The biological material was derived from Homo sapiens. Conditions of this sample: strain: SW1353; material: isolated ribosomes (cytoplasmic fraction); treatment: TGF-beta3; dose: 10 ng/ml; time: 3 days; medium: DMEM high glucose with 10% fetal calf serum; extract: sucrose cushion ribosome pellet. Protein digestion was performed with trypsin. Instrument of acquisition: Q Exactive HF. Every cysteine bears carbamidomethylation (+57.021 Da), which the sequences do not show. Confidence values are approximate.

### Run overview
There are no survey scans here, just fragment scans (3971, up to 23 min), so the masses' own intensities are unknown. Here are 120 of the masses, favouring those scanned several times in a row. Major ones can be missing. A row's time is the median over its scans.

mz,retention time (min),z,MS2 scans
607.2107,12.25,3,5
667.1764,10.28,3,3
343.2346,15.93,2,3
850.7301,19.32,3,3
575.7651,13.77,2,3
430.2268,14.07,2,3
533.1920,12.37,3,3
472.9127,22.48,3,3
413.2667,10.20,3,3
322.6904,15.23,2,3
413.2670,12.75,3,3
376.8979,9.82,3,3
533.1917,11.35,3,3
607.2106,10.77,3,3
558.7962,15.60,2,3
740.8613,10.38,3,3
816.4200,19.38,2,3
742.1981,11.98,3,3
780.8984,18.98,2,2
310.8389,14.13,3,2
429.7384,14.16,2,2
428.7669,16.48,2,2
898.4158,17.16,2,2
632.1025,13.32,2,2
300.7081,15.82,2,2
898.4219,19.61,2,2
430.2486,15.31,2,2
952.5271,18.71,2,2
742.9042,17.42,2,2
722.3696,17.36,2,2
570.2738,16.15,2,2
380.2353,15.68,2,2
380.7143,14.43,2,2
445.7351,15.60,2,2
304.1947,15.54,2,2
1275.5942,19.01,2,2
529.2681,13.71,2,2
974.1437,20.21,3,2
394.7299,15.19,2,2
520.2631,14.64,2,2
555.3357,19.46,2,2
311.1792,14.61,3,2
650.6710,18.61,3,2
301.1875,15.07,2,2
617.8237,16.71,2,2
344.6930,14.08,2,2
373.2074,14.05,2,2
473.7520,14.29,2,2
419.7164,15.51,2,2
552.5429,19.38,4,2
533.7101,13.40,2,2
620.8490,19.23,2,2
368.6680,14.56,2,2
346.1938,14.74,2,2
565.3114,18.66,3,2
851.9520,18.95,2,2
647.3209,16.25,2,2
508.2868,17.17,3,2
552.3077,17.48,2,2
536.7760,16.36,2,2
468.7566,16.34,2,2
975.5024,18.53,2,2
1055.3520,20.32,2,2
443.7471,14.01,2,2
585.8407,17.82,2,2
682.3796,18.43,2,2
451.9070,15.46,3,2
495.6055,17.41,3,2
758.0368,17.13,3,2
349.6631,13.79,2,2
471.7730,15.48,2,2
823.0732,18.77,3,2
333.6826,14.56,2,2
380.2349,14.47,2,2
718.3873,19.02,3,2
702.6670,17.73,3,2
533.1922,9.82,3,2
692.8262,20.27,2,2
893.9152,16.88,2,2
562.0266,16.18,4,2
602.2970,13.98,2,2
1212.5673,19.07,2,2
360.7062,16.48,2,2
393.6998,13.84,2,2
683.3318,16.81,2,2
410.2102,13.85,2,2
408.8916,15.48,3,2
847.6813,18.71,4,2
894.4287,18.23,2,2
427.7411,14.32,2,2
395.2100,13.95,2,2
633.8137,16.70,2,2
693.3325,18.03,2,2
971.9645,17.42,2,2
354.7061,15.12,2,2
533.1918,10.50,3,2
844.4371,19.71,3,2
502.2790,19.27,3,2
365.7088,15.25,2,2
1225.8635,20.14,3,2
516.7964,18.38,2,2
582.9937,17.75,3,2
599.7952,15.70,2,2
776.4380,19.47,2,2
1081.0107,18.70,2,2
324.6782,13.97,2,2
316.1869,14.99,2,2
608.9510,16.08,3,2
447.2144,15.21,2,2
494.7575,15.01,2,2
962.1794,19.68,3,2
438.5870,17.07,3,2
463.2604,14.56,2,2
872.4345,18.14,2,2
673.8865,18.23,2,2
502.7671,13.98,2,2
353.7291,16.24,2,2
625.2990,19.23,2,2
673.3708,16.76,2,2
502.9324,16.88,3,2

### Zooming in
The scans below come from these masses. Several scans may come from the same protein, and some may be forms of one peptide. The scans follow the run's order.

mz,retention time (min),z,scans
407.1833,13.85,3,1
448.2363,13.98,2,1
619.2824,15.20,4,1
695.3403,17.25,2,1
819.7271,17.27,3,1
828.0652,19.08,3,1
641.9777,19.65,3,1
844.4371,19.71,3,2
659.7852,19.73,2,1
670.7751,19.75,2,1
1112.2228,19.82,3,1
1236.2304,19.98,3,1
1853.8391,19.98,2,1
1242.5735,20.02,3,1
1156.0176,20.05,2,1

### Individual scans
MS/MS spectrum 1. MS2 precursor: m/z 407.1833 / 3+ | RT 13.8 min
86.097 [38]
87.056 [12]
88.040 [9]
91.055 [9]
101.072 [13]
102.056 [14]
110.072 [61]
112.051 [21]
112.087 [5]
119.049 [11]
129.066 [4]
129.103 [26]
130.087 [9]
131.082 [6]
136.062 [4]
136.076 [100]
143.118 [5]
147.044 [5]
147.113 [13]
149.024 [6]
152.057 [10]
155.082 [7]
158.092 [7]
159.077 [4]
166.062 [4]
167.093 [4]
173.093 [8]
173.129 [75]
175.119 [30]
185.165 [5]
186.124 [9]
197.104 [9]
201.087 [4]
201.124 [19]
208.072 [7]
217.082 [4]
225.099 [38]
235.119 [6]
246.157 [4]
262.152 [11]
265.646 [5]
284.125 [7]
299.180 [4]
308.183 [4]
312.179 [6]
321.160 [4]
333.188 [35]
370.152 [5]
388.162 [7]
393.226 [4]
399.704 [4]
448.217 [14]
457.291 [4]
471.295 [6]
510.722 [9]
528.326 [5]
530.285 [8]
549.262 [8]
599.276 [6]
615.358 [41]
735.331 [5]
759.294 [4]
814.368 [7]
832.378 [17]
Peak assignments:
- 88.040: imm D
- 102.056: imm E
- 110.072: imm H
- 112.087: imm R-NH3
- 136.076: imm Y
- 158.092: y1-NH3
- 175.119: y1
- 284.125: int(PGE)
- 333.188: y3
- 370.152: b3-H2O
- 388.162: b3
- 448.217: y4
- 549.262: y5
- 735.331: y7
- 814.368: y8-H2O
- 832.378: y8
Peptide: YSHPGETDGTR
Est. probability: 99%

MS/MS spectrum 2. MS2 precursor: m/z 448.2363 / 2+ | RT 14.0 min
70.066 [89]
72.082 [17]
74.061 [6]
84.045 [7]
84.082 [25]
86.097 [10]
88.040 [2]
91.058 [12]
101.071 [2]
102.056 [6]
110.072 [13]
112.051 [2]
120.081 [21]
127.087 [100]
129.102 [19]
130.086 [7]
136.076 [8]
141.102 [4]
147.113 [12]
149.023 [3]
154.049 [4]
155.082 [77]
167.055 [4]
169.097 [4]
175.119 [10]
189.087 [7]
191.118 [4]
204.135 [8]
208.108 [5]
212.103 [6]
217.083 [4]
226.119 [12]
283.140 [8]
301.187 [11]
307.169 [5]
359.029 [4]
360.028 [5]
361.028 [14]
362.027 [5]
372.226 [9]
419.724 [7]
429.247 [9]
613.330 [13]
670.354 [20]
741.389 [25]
Peak assignments:
- 70.066: imm P
- 84.082: imm K-NH3
- 127.087: a2
- 129.102: y1-H2O
- 130.086: y1-NH3
- 141.102: int(PA-CO)
- 147.113: y1
- 155.082: b2
- 169.097: int(PA)
- 204.135: y2
- 208.108: b3-H2O
- 226.119: b3
- 283.140: b4
- 307.169: y7++
- 372.226: y4
- 419.724: y10++
- 429.247: y5
- 613.330: y7
- 670.354: y8
- 741.389: y9
Peptide: GPAGPSGPAGK
Est. probability: 98%

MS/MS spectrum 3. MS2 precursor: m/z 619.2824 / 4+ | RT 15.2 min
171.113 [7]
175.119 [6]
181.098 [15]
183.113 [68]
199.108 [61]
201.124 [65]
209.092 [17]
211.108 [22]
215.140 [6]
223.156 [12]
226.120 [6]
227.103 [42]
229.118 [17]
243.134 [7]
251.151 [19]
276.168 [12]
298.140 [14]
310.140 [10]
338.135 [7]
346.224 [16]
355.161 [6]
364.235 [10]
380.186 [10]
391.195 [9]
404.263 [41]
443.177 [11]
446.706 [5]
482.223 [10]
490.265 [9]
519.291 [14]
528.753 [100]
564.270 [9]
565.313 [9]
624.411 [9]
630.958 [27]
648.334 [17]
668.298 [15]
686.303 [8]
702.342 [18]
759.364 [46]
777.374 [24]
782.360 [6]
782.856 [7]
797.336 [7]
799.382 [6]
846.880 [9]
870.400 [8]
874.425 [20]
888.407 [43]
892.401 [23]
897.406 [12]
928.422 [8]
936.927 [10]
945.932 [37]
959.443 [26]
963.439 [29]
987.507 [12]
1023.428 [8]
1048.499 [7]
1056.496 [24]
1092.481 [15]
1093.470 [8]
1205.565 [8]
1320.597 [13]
Peak assignments:
- 171.113: int(PT-CO)
- 181.098: int(PT-H2O)
- 199.108: int(PT)
- 201.124: a2
- 209.092: int(EP-H2O)
- 211.108: b2-H2O
- 215.140: int(LE-CO)
- 227.103: int(EP)
- 229.118: b2
- 243.134: int(LE)
- 298.140: y7+++
- 380.186: y6-H2O++
- 404.263: y3
- 443.177: int(PTED)
- 446.706: y7++
- 482.223: y8++
- 519.291: y4
- 630.958: y16+++
- 648.334: y5
- 686.303: int(PTEDKD)
- 759.364: y6-H2O
- 777.374: y6
- 782.360: b7
- 782.856: b14-H2O++
- 846.880: y14++
- 888.407: y15-H2O++
- 892.401: y7
- 897.406: y15++
- 936.927: y16-H2O++
- 945.932: y16++
- 963.439: y8
- 1092.481: y9
- 1205.565: y10
- 1320.597: y11
Peptide: EVEPEPTEDKDLEADEEDTRK
Est. probability: 99%

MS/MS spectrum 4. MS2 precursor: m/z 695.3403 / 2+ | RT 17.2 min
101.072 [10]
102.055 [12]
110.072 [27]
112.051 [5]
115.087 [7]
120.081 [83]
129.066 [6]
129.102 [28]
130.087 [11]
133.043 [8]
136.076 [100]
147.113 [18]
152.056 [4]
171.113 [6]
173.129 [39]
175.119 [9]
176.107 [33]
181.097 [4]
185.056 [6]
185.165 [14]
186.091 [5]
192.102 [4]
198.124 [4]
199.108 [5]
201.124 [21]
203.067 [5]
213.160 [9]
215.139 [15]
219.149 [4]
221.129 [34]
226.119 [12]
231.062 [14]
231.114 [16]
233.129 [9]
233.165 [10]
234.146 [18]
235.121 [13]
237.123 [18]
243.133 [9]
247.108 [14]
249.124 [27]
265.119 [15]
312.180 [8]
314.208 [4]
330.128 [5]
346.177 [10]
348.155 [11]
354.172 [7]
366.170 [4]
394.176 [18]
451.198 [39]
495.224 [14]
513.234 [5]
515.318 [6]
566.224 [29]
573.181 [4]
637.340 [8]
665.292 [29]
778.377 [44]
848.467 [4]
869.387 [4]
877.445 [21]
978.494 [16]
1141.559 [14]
Peak assignments:
- 120.081: imm F
- 129.102: y1-H2O
- 130.087: y1-NH3
- 133.043: imm C(cam)
- 136.076: imm Y
- 147.113: y1
- 173.129: int(TV-CO)
- 185.165: int(VL-CO)
- 201.124: int(TV)
- 213.160: int(VL)
- 221.129: a2
- 231.114: b2-H2O
- 234.146: y2
- 237.123: int(TY-CO)
- 247.108: int(TY-H2O)
- 249.124: b2
- 265.119: int(TY)
- 314.208: int(TVL)
- 394.176: y3
- 451.198: y4
- 495.224: b4-H2O
- 513.234: b4
- 566.224: y5
- 665.292: y6
- 778.377: y7
- 877.445: y8
- 978.494: y9
- 1141.559: y10
Peptide: FTYTVLVDGCSK
Est. probability: 99%

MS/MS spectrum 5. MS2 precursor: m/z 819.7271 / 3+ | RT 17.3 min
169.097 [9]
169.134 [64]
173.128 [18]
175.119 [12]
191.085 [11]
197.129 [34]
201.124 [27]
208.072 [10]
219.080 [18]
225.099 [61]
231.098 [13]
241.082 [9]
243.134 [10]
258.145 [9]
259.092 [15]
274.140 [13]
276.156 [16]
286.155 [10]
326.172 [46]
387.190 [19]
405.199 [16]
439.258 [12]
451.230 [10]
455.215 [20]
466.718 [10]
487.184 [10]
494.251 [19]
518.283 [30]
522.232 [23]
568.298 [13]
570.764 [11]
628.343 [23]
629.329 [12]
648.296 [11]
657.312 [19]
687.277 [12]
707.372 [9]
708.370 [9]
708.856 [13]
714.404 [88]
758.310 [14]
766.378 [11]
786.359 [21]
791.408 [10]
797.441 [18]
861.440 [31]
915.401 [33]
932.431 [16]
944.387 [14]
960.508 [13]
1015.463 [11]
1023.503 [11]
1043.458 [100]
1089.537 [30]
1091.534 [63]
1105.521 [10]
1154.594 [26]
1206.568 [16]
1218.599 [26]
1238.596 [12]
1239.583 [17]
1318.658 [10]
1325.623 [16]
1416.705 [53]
Peak assignments:
- 258.145: y2-H2O
- 276.156: y2
- 286.155: b2
- 326.172: int(PVE)
- 387.190: y3-H2O
- 405.199: y3
- 439.258: int(PVLE)
- 455.215: int(PVEE)
- 494.251: b4
- 518.283: y4
- 522.232: b8++
- 568.298: int(PVLEE)
- 570.764: b9++
- 657.312: b5
- 714.404: y6
- 786.359: b6
- 797.441: y7-CH4SO
- 861.440: y7
- 915.401: b7
- 960.508: y8
- 1015.463: a8
- 1043.458: b8
- 1154.594: y10-CH4SO
- 1218.599: y10
- 1239.583: b10
Peptide: VWAHYEEQPVEEVM[+15.9949]PVLEEK
Est. probability: 99%

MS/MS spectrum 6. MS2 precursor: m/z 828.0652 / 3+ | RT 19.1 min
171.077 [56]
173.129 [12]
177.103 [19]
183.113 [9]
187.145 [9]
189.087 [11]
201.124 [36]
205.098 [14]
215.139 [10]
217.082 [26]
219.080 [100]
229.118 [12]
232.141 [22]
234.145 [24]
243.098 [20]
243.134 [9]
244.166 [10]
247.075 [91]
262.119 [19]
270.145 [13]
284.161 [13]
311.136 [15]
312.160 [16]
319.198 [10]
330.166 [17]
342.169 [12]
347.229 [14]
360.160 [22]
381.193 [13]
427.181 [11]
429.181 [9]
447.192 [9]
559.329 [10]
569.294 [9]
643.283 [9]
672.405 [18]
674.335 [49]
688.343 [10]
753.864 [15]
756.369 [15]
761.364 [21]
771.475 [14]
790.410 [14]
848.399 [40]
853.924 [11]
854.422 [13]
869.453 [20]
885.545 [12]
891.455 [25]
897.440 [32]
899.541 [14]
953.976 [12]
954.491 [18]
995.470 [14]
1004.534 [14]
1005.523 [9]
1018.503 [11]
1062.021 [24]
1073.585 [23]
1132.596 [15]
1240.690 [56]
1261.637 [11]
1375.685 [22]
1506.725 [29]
Peak assignments:
- 219.080: a2
- 234.145: y2
- 247.075: b2
- 330.166: int(LSE)
- 347.229: y3
- 360.160: b3
- 429.181: b4-H2O
- 447.192: b4
- 688.343: y12++
- 753.864: y13++
- 790.410: y7
- 853.924: y15++
- 854.422: y15++ M+1
- 891.455: y8
- 897.440: y16++
- 953.976: y17++
- 1004.534: y9
- 1018.503: y18++
- 1062.021: y19++
- 1132.596: y10
- 1261.637: y11
- 1375.685: y12
- 1506.725: y13
Peptide: DMLSELSTVMNEQITGRDDLSK
Est. probability: 99%

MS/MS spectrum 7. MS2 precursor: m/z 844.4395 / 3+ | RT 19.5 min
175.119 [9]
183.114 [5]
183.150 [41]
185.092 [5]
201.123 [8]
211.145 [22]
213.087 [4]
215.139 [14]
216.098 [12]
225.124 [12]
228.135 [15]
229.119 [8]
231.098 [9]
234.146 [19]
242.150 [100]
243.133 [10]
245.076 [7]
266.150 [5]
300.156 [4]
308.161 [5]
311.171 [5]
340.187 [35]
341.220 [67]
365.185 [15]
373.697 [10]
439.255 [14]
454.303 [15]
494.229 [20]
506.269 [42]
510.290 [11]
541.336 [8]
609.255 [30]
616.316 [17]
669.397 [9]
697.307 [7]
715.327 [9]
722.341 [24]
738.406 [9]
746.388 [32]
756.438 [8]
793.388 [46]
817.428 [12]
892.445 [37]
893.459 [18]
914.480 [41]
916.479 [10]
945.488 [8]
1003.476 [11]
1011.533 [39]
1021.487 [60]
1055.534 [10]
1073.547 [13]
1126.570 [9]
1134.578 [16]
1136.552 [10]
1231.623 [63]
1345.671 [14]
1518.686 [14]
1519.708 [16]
Peak assignments:
- 183.114: int(IS-H2O)
- 183.150: int(PI-CO)
- 201.123: int(IS)
- 211.145: int(PI)
- 213.087: int(TE-H2O)
- 215.139: int(EL-CO)
- 216.098: int(SQ)
- 225.124: b2-NH3
- 228.135: int(QV)
- 229.119: int(EV)
- 231.098: int(TE)
- 234.146: y2
- 242.150: b2
- 243.133: int(EL)
- 245.076: int(DE)
- 300.156: int(EVA)
- 340.187: int(PIE)
- 341.220: b3
- 365.185: y3
- 439.255: int(PIEV)
- 454.303: b4
- 494.229: y4
- 510.290: int(PIEVA)
- 541.336: b5
- 609.255: y5
- 616.316: y11++
- 669.397: b6
- 722.341: y6
- 793.388: y7
- 892.445: y8
- 1003.476: y9-H2O
- 1021.487: y9
- 1055.534: b10-H2O
- 1073.547: b10
- 1134.578: y10
- 1231.623: y11
- 1345.671: y12
Peptide: IQVISQSSTELNPIEVAIDEMSK
Est. probability: 99%

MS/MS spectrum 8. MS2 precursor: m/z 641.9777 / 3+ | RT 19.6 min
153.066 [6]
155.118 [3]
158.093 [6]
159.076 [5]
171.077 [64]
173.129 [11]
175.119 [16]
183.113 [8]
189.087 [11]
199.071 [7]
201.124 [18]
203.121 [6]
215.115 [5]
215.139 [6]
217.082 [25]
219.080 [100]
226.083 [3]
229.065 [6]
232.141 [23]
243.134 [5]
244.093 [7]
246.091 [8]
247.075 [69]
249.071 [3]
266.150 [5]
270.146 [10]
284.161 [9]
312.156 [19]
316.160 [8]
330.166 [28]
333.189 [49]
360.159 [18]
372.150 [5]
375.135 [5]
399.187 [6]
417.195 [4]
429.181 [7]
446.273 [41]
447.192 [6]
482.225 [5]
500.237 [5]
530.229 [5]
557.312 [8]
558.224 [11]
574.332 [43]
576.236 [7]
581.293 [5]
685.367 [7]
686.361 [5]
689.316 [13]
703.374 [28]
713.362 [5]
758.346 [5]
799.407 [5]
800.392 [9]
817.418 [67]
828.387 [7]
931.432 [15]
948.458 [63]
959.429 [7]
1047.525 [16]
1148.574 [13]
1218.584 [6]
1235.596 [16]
Compared with scan 6, this peptide measures about 558.26 Da lighter. Shared peaks include scan 6's b2, b3 and b4. Moved by the same mass: scan 6's y7 to 232.141 (y2 here), y8 to 333.189 (y3 here), y9 to 446.273 (y4 here), y10 to 574.332 (y5 here), y11 to 703.374 (y6 here).
Peak assignments:
- 158.093: y1-NH3
- 159.076: int(TG)
- 171.077: int(ST-H2O)
- 173.129: int(LS-CO)
- 175.119: y1
- 183.113: int(LS-H2O)
- 189.087: int(ST)
- 199.071: int(SE-H2O)
- 201.124: int(LS)
- 215.115: y2-NH3
- 215.139: int(IT)
- 217.082: int(SE)
- 219.080: a2
- 226.083: int(NE-H2O)
- 229.065: b2-H2O
- 232.141: y2
- 243.134: int(EL)
- 244.093: int(NE)
- 246.091: int(MN)
- 247.075: b2
- 312.156: int(LSE-H2O)
- 316.160: y3-NH3
- 330.166: int(LSE)
- 333.189: y3
- 360.159: b3
- 372.150: int(NEQ)
- 375.135: int(MNE)
- 429.181: b4-H2O
- 446.273: y4
- 447.192: b4
- 558.224: b5-H2O
- 574.332: y5
- 576.236: b5
- 685.367: y6-H2O
- 689.316: b6
- 703.374: y6
- 758.346: b7-H2O
- 799.407: y7-H2O
- 800.392: y7-NH3
- 817.418: y7
- 931.432: y8-NH3
- 948.458: y8
- 1047.525: y9
- 1148.574: y10
- 1218.584: y11-NH3
- 1235.596: y11
Peptide: DMLSELSTVMNEQITGR
Est. probability: 99%

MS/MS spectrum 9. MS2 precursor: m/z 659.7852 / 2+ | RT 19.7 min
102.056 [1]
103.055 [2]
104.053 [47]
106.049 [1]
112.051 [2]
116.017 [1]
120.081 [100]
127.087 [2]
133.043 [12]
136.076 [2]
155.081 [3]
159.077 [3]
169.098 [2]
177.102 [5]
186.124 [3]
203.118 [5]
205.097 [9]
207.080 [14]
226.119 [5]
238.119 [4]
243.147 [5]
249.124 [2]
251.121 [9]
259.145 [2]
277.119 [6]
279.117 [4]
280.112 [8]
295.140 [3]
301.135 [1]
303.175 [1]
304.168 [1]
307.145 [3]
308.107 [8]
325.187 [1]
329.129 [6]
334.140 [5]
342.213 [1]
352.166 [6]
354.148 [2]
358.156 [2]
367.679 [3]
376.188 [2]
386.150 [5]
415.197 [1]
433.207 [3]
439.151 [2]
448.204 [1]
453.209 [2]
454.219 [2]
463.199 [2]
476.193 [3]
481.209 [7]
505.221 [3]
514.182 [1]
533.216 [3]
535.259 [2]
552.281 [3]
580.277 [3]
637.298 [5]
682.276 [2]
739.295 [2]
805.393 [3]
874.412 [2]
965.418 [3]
Peak assignments:
- 102.056: imm E
- 104.053: imm M
- 120.081: imm F
- 127.087: int(GP-CO)
- 133.043: imm C(cam)
- 155.081: int(GP)
- 169.098: int(PA)
- 177.102: a2
- 205.097: b2
- 207.080: y2
- 226.119: int(GPA)
- 249.124: int(FE-CO)
- 251.121: int(FM-CO)
- 277.119: int(FE)
- 279.117: int(FM)
- 280.112: int(CF-CO)
- 308.107: int(CF)
- 325.187: int(VGPA)
- 329.129: int(PAC)
- 334.140: int(GFE)
- 352.166: b3
- 354.148: y3
- 376.188: int(FEV)
- 386.150: int(GPAC)
- 433.207: int(GFEV)
- 439.151: int(CFM)
- 463.199: b4-H2O
- 481.209: b4
- 514.182: y4
- 552.281: a5
- 580.277: b5
- 637.298: b6
- 682.276: y6
- 739.295: y7
- 805.393: b8
- 965.418: b9
Peptide: FGFEVGPACFMG
Est. probability: 99%

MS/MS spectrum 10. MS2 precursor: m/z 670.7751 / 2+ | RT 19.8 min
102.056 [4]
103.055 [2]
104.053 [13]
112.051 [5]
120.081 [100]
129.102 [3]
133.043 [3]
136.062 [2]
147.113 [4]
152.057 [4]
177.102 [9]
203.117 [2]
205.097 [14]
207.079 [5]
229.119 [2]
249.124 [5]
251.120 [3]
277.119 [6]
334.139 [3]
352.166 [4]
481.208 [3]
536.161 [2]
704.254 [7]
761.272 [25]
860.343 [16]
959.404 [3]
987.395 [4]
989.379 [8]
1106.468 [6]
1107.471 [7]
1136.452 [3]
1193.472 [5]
Peak assignments: nothing assigned
Peptide: no peptide assigned

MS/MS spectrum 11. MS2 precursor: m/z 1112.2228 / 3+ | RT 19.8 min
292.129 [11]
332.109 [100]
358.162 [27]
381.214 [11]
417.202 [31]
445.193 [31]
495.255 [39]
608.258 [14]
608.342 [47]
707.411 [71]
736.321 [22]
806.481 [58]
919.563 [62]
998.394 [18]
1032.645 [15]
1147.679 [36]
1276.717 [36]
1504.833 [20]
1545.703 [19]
Peak assignments:
- 292.129: int(YQ)
- 332.109: b3
- 358.162: int(EDI)
- 381.214: y3
- 417.202: a4
- 445.193: b4
- 495.255: y4
- 608.258: b5
- 608.342: y5
- 707.411: y6
- 736.321: b6
- 806.481: y7
- 919.563: y8
- 1032.645: y9
- 1147.679: y10
- 1276.717: y11
- 1504.833: y13
Peptide: SEDIYQIVGHEGTDSQADLEDIIVVLNSFK
Est. probability: 90%

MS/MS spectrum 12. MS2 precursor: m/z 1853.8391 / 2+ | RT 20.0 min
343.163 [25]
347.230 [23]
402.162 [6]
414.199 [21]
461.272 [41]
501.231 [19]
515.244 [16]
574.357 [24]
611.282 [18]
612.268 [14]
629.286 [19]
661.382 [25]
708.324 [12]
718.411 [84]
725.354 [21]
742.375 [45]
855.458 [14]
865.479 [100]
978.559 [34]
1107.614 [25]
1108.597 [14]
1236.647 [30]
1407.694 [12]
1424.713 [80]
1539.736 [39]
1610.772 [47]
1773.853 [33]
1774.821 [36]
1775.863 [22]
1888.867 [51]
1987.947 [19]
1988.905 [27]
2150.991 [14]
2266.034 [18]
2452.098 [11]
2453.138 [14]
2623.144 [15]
Peak assignments:
- 343.163: b3
- 347.230: y3
- 402.162: int(DASQ)
- 414.199: b4
- 461.272: y4
- 501.231: b5
- 574.357: y5
- 611.282: b6-H2O
- 612.268: b6-NH3
- 629.286: b6
- 718.411: y7
- 725.354: b7-NH3
- 742.375: b7
- 855.458: b8
- 865.479: y8
- 978.559: y9
- 1107.614: y10
- 1236.647: y11
- 1407.694: y13-NH3
- 1424.713: y13
- 1539.736: y14
- 1610.772: y15
- 1773.853: y16
- 1888.867: y17
- 1987.947: y18
- 2150.991: y19
Peptide: NIDASQLLDDGNGENYVDYADGMEEIFGSLNSLK
Est. probability: 99%

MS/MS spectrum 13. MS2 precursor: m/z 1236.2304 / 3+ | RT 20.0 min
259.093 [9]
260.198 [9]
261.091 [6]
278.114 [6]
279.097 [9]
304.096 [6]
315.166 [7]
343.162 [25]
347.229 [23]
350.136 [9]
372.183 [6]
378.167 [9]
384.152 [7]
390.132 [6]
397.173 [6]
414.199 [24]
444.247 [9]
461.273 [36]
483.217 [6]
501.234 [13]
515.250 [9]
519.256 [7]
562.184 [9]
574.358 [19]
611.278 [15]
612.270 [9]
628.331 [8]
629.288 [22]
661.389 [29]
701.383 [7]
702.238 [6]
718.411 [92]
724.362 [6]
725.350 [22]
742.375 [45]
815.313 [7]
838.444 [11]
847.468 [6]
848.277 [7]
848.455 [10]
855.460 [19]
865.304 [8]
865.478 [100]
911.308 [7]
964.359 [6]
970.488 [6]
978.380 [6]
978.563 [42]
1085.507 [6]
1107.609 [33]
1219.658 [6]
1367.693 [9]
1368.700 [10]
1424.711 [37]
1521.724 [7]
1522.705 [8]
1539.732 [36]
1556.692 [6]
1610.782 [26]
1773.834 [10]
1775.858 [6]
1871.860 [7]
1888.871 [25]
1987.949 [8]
Same neutral mass as scan 12, in a different charge state and at about the same time. Shared peaks include scan 12's y9, y10, y13, y14, y15, y16, y17 and y18.
Peak assignments:
- 259.093: int(EE)
- 260.198: y2
- 261.091: int(ME)
- 278.114: int(NY)
- 279.097: int(DY)
- 304.096: int(DGM)
- 315.166: a3
- 343.162: b3
- 347.229: y3
- 350.136: int(DYA)
- 378.167: int(YVD)
- 390.132: int(MEE)
- 397.173: b4-NH3
- 414.199: b4
- 444.247: y4-NH3
- 461.273: y4
- 483.217: b5-H2O
- 501.234: b5
- 574.358: y5
- 611.278: b6-H2O
- 612.270: b6-NH3
- 629.288: b6
- 661.389: y6
- 701.383: y7-NH3
- 718.411: y7
- 724.362: b7-H2O
- 725.350: b7-NH3
- 742.375: b7
- 847.468: y8-H2O
- 848.455: y8-NH3
- 855.460: b8
- 865.478: y8
- 970.488: b9
- 978.563: y9
- 1085.507: b10
- 1107.609: y10
- 1367.693: y12
- 1368.700: y12 M+1
- 1424.711: y13
- 1521.724: y14-H2O
- 1522.705: y14-NH3
- 1539.732: y14
- 1556.692: b15
- 1610.782: y15
- 1773.834: y16
- 1871.860: y17-NH3
- 1888.871: y17
- 1987.949: y18
Peptide: NIDASQLLDDGNGENYVDYADGMEEIFGSLNSLK
Est. probability: 99%

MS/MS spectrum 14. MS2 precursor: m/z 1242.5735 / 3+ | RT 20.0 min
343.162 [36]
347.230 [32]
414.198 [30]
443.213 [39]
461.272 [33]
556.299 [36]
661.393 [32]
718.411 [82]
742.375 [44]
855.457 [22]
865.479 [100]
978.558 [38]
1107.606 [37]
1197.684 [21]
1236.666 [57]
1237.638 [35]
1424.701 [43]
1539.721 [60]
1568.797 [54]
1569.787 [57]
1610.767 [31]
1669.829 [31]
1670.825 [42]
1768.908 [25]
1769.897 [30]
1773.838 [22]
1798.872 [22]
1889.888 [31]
Peak assignments:
- 343.162: b3
- 347.230: y3
- 414.198: b4
- 461.272: y4
- 661.393: y6
- 718.411: y7
- 742.375: b7
- 855.457: b8
- 865.479: y8
- 978.558: y9
- 1107.606: y10
Peptide: NIDASQLLDDGNGENYVDYADGM[+15.9949]EEIFGSLNSLK at M+3
Est. probability: 70%
Also possible: NIDASQLLDDGN[+0.9840]GENYVDYADGM[+15.9949]EEIFGSLNSLK at M+2, 15%; anything else, 15%

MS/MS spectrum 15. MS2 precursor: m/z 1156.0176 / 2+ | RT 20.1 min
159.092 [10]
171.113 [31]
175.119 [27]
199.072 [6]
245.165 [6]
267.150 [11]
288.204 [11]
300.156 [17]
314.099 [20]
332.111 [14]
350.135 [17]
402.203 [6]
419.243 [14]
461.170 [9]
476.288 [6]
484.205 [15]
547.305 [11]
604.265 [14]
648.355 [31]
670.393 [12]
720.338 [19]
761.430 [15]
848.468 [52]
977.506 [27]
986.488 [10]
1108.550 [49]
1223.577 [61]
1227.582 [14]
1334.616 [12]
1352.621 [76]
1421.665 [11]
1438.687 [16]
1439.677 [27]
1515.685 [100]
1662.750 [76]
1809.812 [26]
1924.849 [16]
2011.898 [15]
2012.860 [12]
Peak assignments:
- 171.113: b2
- 175.119: y1
- 288.204: y2
- 300.156: b3
- 314.099: int(ESD-H2O)
- 332.111: int(ESD)
- 350.135: int(SDF)
- 419.243: y3
- 484.205: b5-H2O
- 547.305: y4
- 648.355: y5
- 761.430: y6
- 848.468: y7
- 977.506: y8
- 1108.550: y9
- 1223.577: y10
- 1334.616: y11-H2O
- 1352.621: y11
- 1515.685: y12
- 1662.750: y13
- 1809.812: y14
- 1924.849: y15
- 2011.898: y16
Peptide: GIESDFFYEDMESLTQMLR
Est. probability: 99%

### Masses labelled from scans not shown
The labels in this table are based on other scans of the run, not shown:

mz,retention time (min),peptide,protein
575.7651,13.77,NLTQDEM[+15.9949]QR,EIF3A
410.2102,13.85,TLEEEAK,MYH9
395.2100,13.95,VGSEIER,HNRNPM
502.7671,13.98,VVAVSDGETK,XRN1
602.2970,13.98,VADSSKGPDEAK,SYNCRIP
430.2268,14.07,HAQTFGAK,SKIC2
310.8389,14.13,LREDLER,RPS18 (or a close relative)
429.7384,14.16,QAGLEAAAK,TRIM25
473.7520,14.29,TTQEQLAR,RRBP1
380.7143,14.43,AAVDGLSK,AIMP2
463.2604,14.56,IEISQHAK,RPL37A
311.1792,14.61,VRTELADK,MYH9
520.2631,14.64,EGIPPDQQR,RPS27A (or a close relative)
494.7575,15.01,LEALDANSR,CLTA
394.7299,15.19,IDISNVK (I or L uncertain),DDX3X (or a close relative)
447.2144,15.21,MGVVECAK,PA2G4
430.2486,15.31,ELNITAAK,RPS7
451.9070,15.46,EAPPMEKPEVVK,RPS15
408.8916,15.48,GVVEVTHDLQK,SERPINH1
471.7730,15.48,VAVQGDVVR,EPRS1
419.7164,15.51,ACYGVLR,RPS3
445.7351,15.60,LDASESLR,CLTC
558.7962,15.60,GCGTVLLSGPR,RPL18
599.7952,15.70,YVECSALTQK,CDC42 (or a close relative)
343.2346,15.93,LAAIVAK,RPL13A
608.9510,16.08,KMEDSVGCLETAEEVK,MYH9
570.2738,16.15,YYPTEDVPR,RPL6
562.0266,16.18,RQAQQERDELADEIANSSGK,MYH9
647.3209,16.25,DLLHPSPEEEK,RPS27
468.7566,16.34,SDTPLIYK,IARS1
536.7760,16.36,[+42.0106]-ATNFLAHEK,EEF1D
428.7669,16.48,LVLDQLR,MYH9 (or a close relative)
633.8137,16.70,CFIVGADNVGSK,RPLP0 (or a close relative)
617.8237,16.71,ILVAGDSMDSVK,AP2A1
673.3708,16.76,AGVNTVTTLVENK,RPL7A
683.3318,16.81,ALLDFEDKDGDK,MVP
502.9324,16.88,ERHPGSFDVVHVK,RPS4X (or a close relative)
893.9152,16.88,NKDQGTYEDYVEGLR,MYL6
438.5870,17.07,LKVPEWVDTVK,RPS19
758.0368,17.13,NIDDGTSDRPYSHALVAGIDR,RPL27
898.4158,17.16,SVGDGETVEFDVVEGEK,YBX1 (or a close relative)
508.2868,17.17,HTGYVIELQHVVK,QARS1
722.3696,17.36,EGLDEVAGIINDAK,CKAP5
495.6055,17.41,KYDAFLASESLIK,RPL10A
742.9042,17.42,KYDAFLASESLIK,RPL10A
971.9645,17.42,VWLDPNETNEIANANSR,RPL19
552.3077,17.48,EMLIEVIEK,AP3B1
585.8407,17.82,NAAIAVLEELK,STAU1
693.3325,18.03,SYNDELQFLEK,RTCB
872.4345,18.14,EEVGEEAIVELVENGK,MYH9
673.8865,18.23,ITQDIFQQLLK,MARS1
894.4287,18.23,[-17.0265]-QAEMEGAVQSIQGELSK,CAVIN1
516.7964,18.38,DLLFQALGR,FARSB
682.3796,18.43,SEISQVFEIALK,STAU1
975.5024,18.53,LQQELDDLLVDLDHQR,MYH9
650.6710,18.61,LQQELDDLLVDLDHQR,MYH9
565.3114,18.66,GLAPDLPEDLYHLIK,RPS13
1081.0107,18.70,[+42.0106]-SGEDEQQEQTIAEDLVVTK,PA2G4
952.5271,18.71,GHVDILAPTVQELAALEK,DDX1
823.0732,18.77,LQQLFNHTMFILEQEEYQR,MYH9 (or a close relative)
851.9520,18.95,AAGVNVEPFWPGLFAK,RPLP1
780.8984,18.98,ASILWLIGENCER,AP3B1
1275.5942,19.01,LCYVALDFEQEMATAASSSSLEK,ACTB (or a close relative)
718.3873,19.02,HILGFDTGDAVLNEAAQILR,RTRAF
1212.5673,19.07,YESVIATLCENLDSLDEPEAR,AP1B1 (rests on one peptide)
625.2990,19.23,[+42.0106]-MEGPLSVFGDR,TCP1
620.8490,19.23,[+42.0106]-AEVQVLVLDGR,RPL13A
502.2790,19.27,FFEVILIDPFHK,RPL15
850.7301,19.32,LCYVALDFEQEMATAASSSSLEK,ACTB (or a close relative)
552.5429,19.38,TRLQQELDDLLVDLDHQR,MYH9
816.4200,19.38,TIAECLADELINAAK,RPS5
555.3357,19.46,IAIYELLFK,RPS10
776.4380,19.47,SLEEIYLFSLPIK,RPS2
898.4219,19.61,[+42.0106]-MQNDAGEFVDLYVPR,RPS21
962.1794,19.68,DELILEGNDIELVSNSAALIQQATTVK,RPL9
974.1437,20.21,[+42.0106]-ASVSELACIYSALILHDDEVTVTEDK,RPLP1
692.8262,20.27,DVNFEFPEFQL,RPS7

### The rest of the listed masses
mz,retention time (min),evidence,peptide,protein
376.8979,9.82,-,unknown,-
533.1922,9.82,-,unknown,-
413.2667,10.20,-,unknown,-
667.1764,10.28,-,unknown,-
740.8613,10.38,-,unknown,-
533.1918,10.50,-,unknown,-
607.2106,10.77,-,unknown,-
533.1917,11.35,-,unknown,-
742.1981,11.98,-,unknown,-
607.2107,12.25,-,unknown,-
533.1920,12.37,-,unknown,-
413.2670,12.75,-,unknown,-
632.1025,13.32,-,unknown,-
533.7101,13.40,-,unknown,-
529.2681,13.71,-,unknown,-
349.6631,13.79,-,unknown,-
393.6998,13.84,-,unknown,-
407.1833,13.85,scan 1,YSHPGETDGTR,PARP4
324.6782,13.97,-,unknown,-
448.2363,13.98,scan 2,GPAGPSGPAGK,COL1A2
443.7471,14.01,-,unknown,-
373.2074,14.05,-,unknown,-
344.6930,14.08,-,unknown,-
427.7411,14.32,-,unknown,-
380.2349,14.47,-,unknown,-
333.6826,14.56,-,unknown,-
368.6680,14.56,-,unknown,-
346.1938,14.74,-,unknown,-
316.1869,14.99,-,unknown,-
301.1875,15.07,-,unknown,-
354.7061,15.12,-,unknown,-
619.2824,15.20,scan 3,EVEPEPTEDKDLEADEEDTRK,EIF2S2
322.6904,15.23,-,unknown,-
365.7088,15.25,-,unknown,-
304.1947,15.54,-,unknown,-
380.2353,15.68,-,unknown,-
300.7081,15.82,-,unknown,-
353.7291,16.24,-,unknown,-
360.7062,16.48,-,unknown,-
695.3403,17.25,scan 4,FTYTVLVDGCSK,COL1A2
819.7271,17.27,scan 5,VWAHYEEQPVEEVM[+15.9949]PVLEEK,SND1
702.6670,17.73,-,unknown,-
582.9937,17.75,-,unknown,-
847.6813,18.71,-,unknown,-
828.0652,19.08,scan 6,DMLSELSTVMNEQITGRDDLSK,DOCK10
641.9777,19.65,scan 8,DMLSELSTVMNEQITGR,DOCK10
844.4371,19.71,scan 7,IQVISQSSTELNPIEVAIDEMSK,DOCK10
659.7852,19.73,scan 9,FGFEVGPACFMG,COL5A1
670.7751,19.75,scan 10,unknown,-
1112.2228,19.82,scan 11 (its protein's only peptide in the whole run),SEDIYQIVGHEGTDSQADLEDIIVVLNSFK,UGGT2 (rests on one peptide)
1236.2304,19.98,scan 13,NIDASQLLDDGNGENYVDYADGMEEIFGSLNSLK,COL5A1
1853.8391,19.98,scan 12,NIDASQLLDDGNGENYVDYADGMEEIFGSLNSLK,COL5A1
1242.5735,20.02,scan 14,NIDASQLLDDGNGENYVDYADGM[+15.9949]EEIFGSLNSLK at M+3 (uncertain),COL5A1
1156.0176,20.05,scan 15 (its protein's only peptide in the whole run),GIESDFFYEDMESLTQMLR,IFRD1 (rests on one peptide)
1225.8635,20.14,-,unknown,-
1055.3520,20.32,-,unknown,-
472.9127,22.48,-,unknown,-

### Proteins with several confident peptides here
- Scans 2 and 4: 2 peptides of Collagen alpha-2(I) chain (COL1A2, P08123). These scans cover residues 1054-1064 and 1308-1319 of its 1366 residues.
- Scans 6, 7 and 8: 3 peptides of Dedicator of cytokinesis protein 10 (DOCK10, Q96BY6). These scans cover residues 2016-2038 and 2136-2157 of its 2186 residues.
- Scans 9, 12, 13 and 14: 2 peptides of Collagen alpha-1(V) chain (COL5A1, P20908). These scans cover residues 1586-1619 and 1827-1838 of its 1838 residues.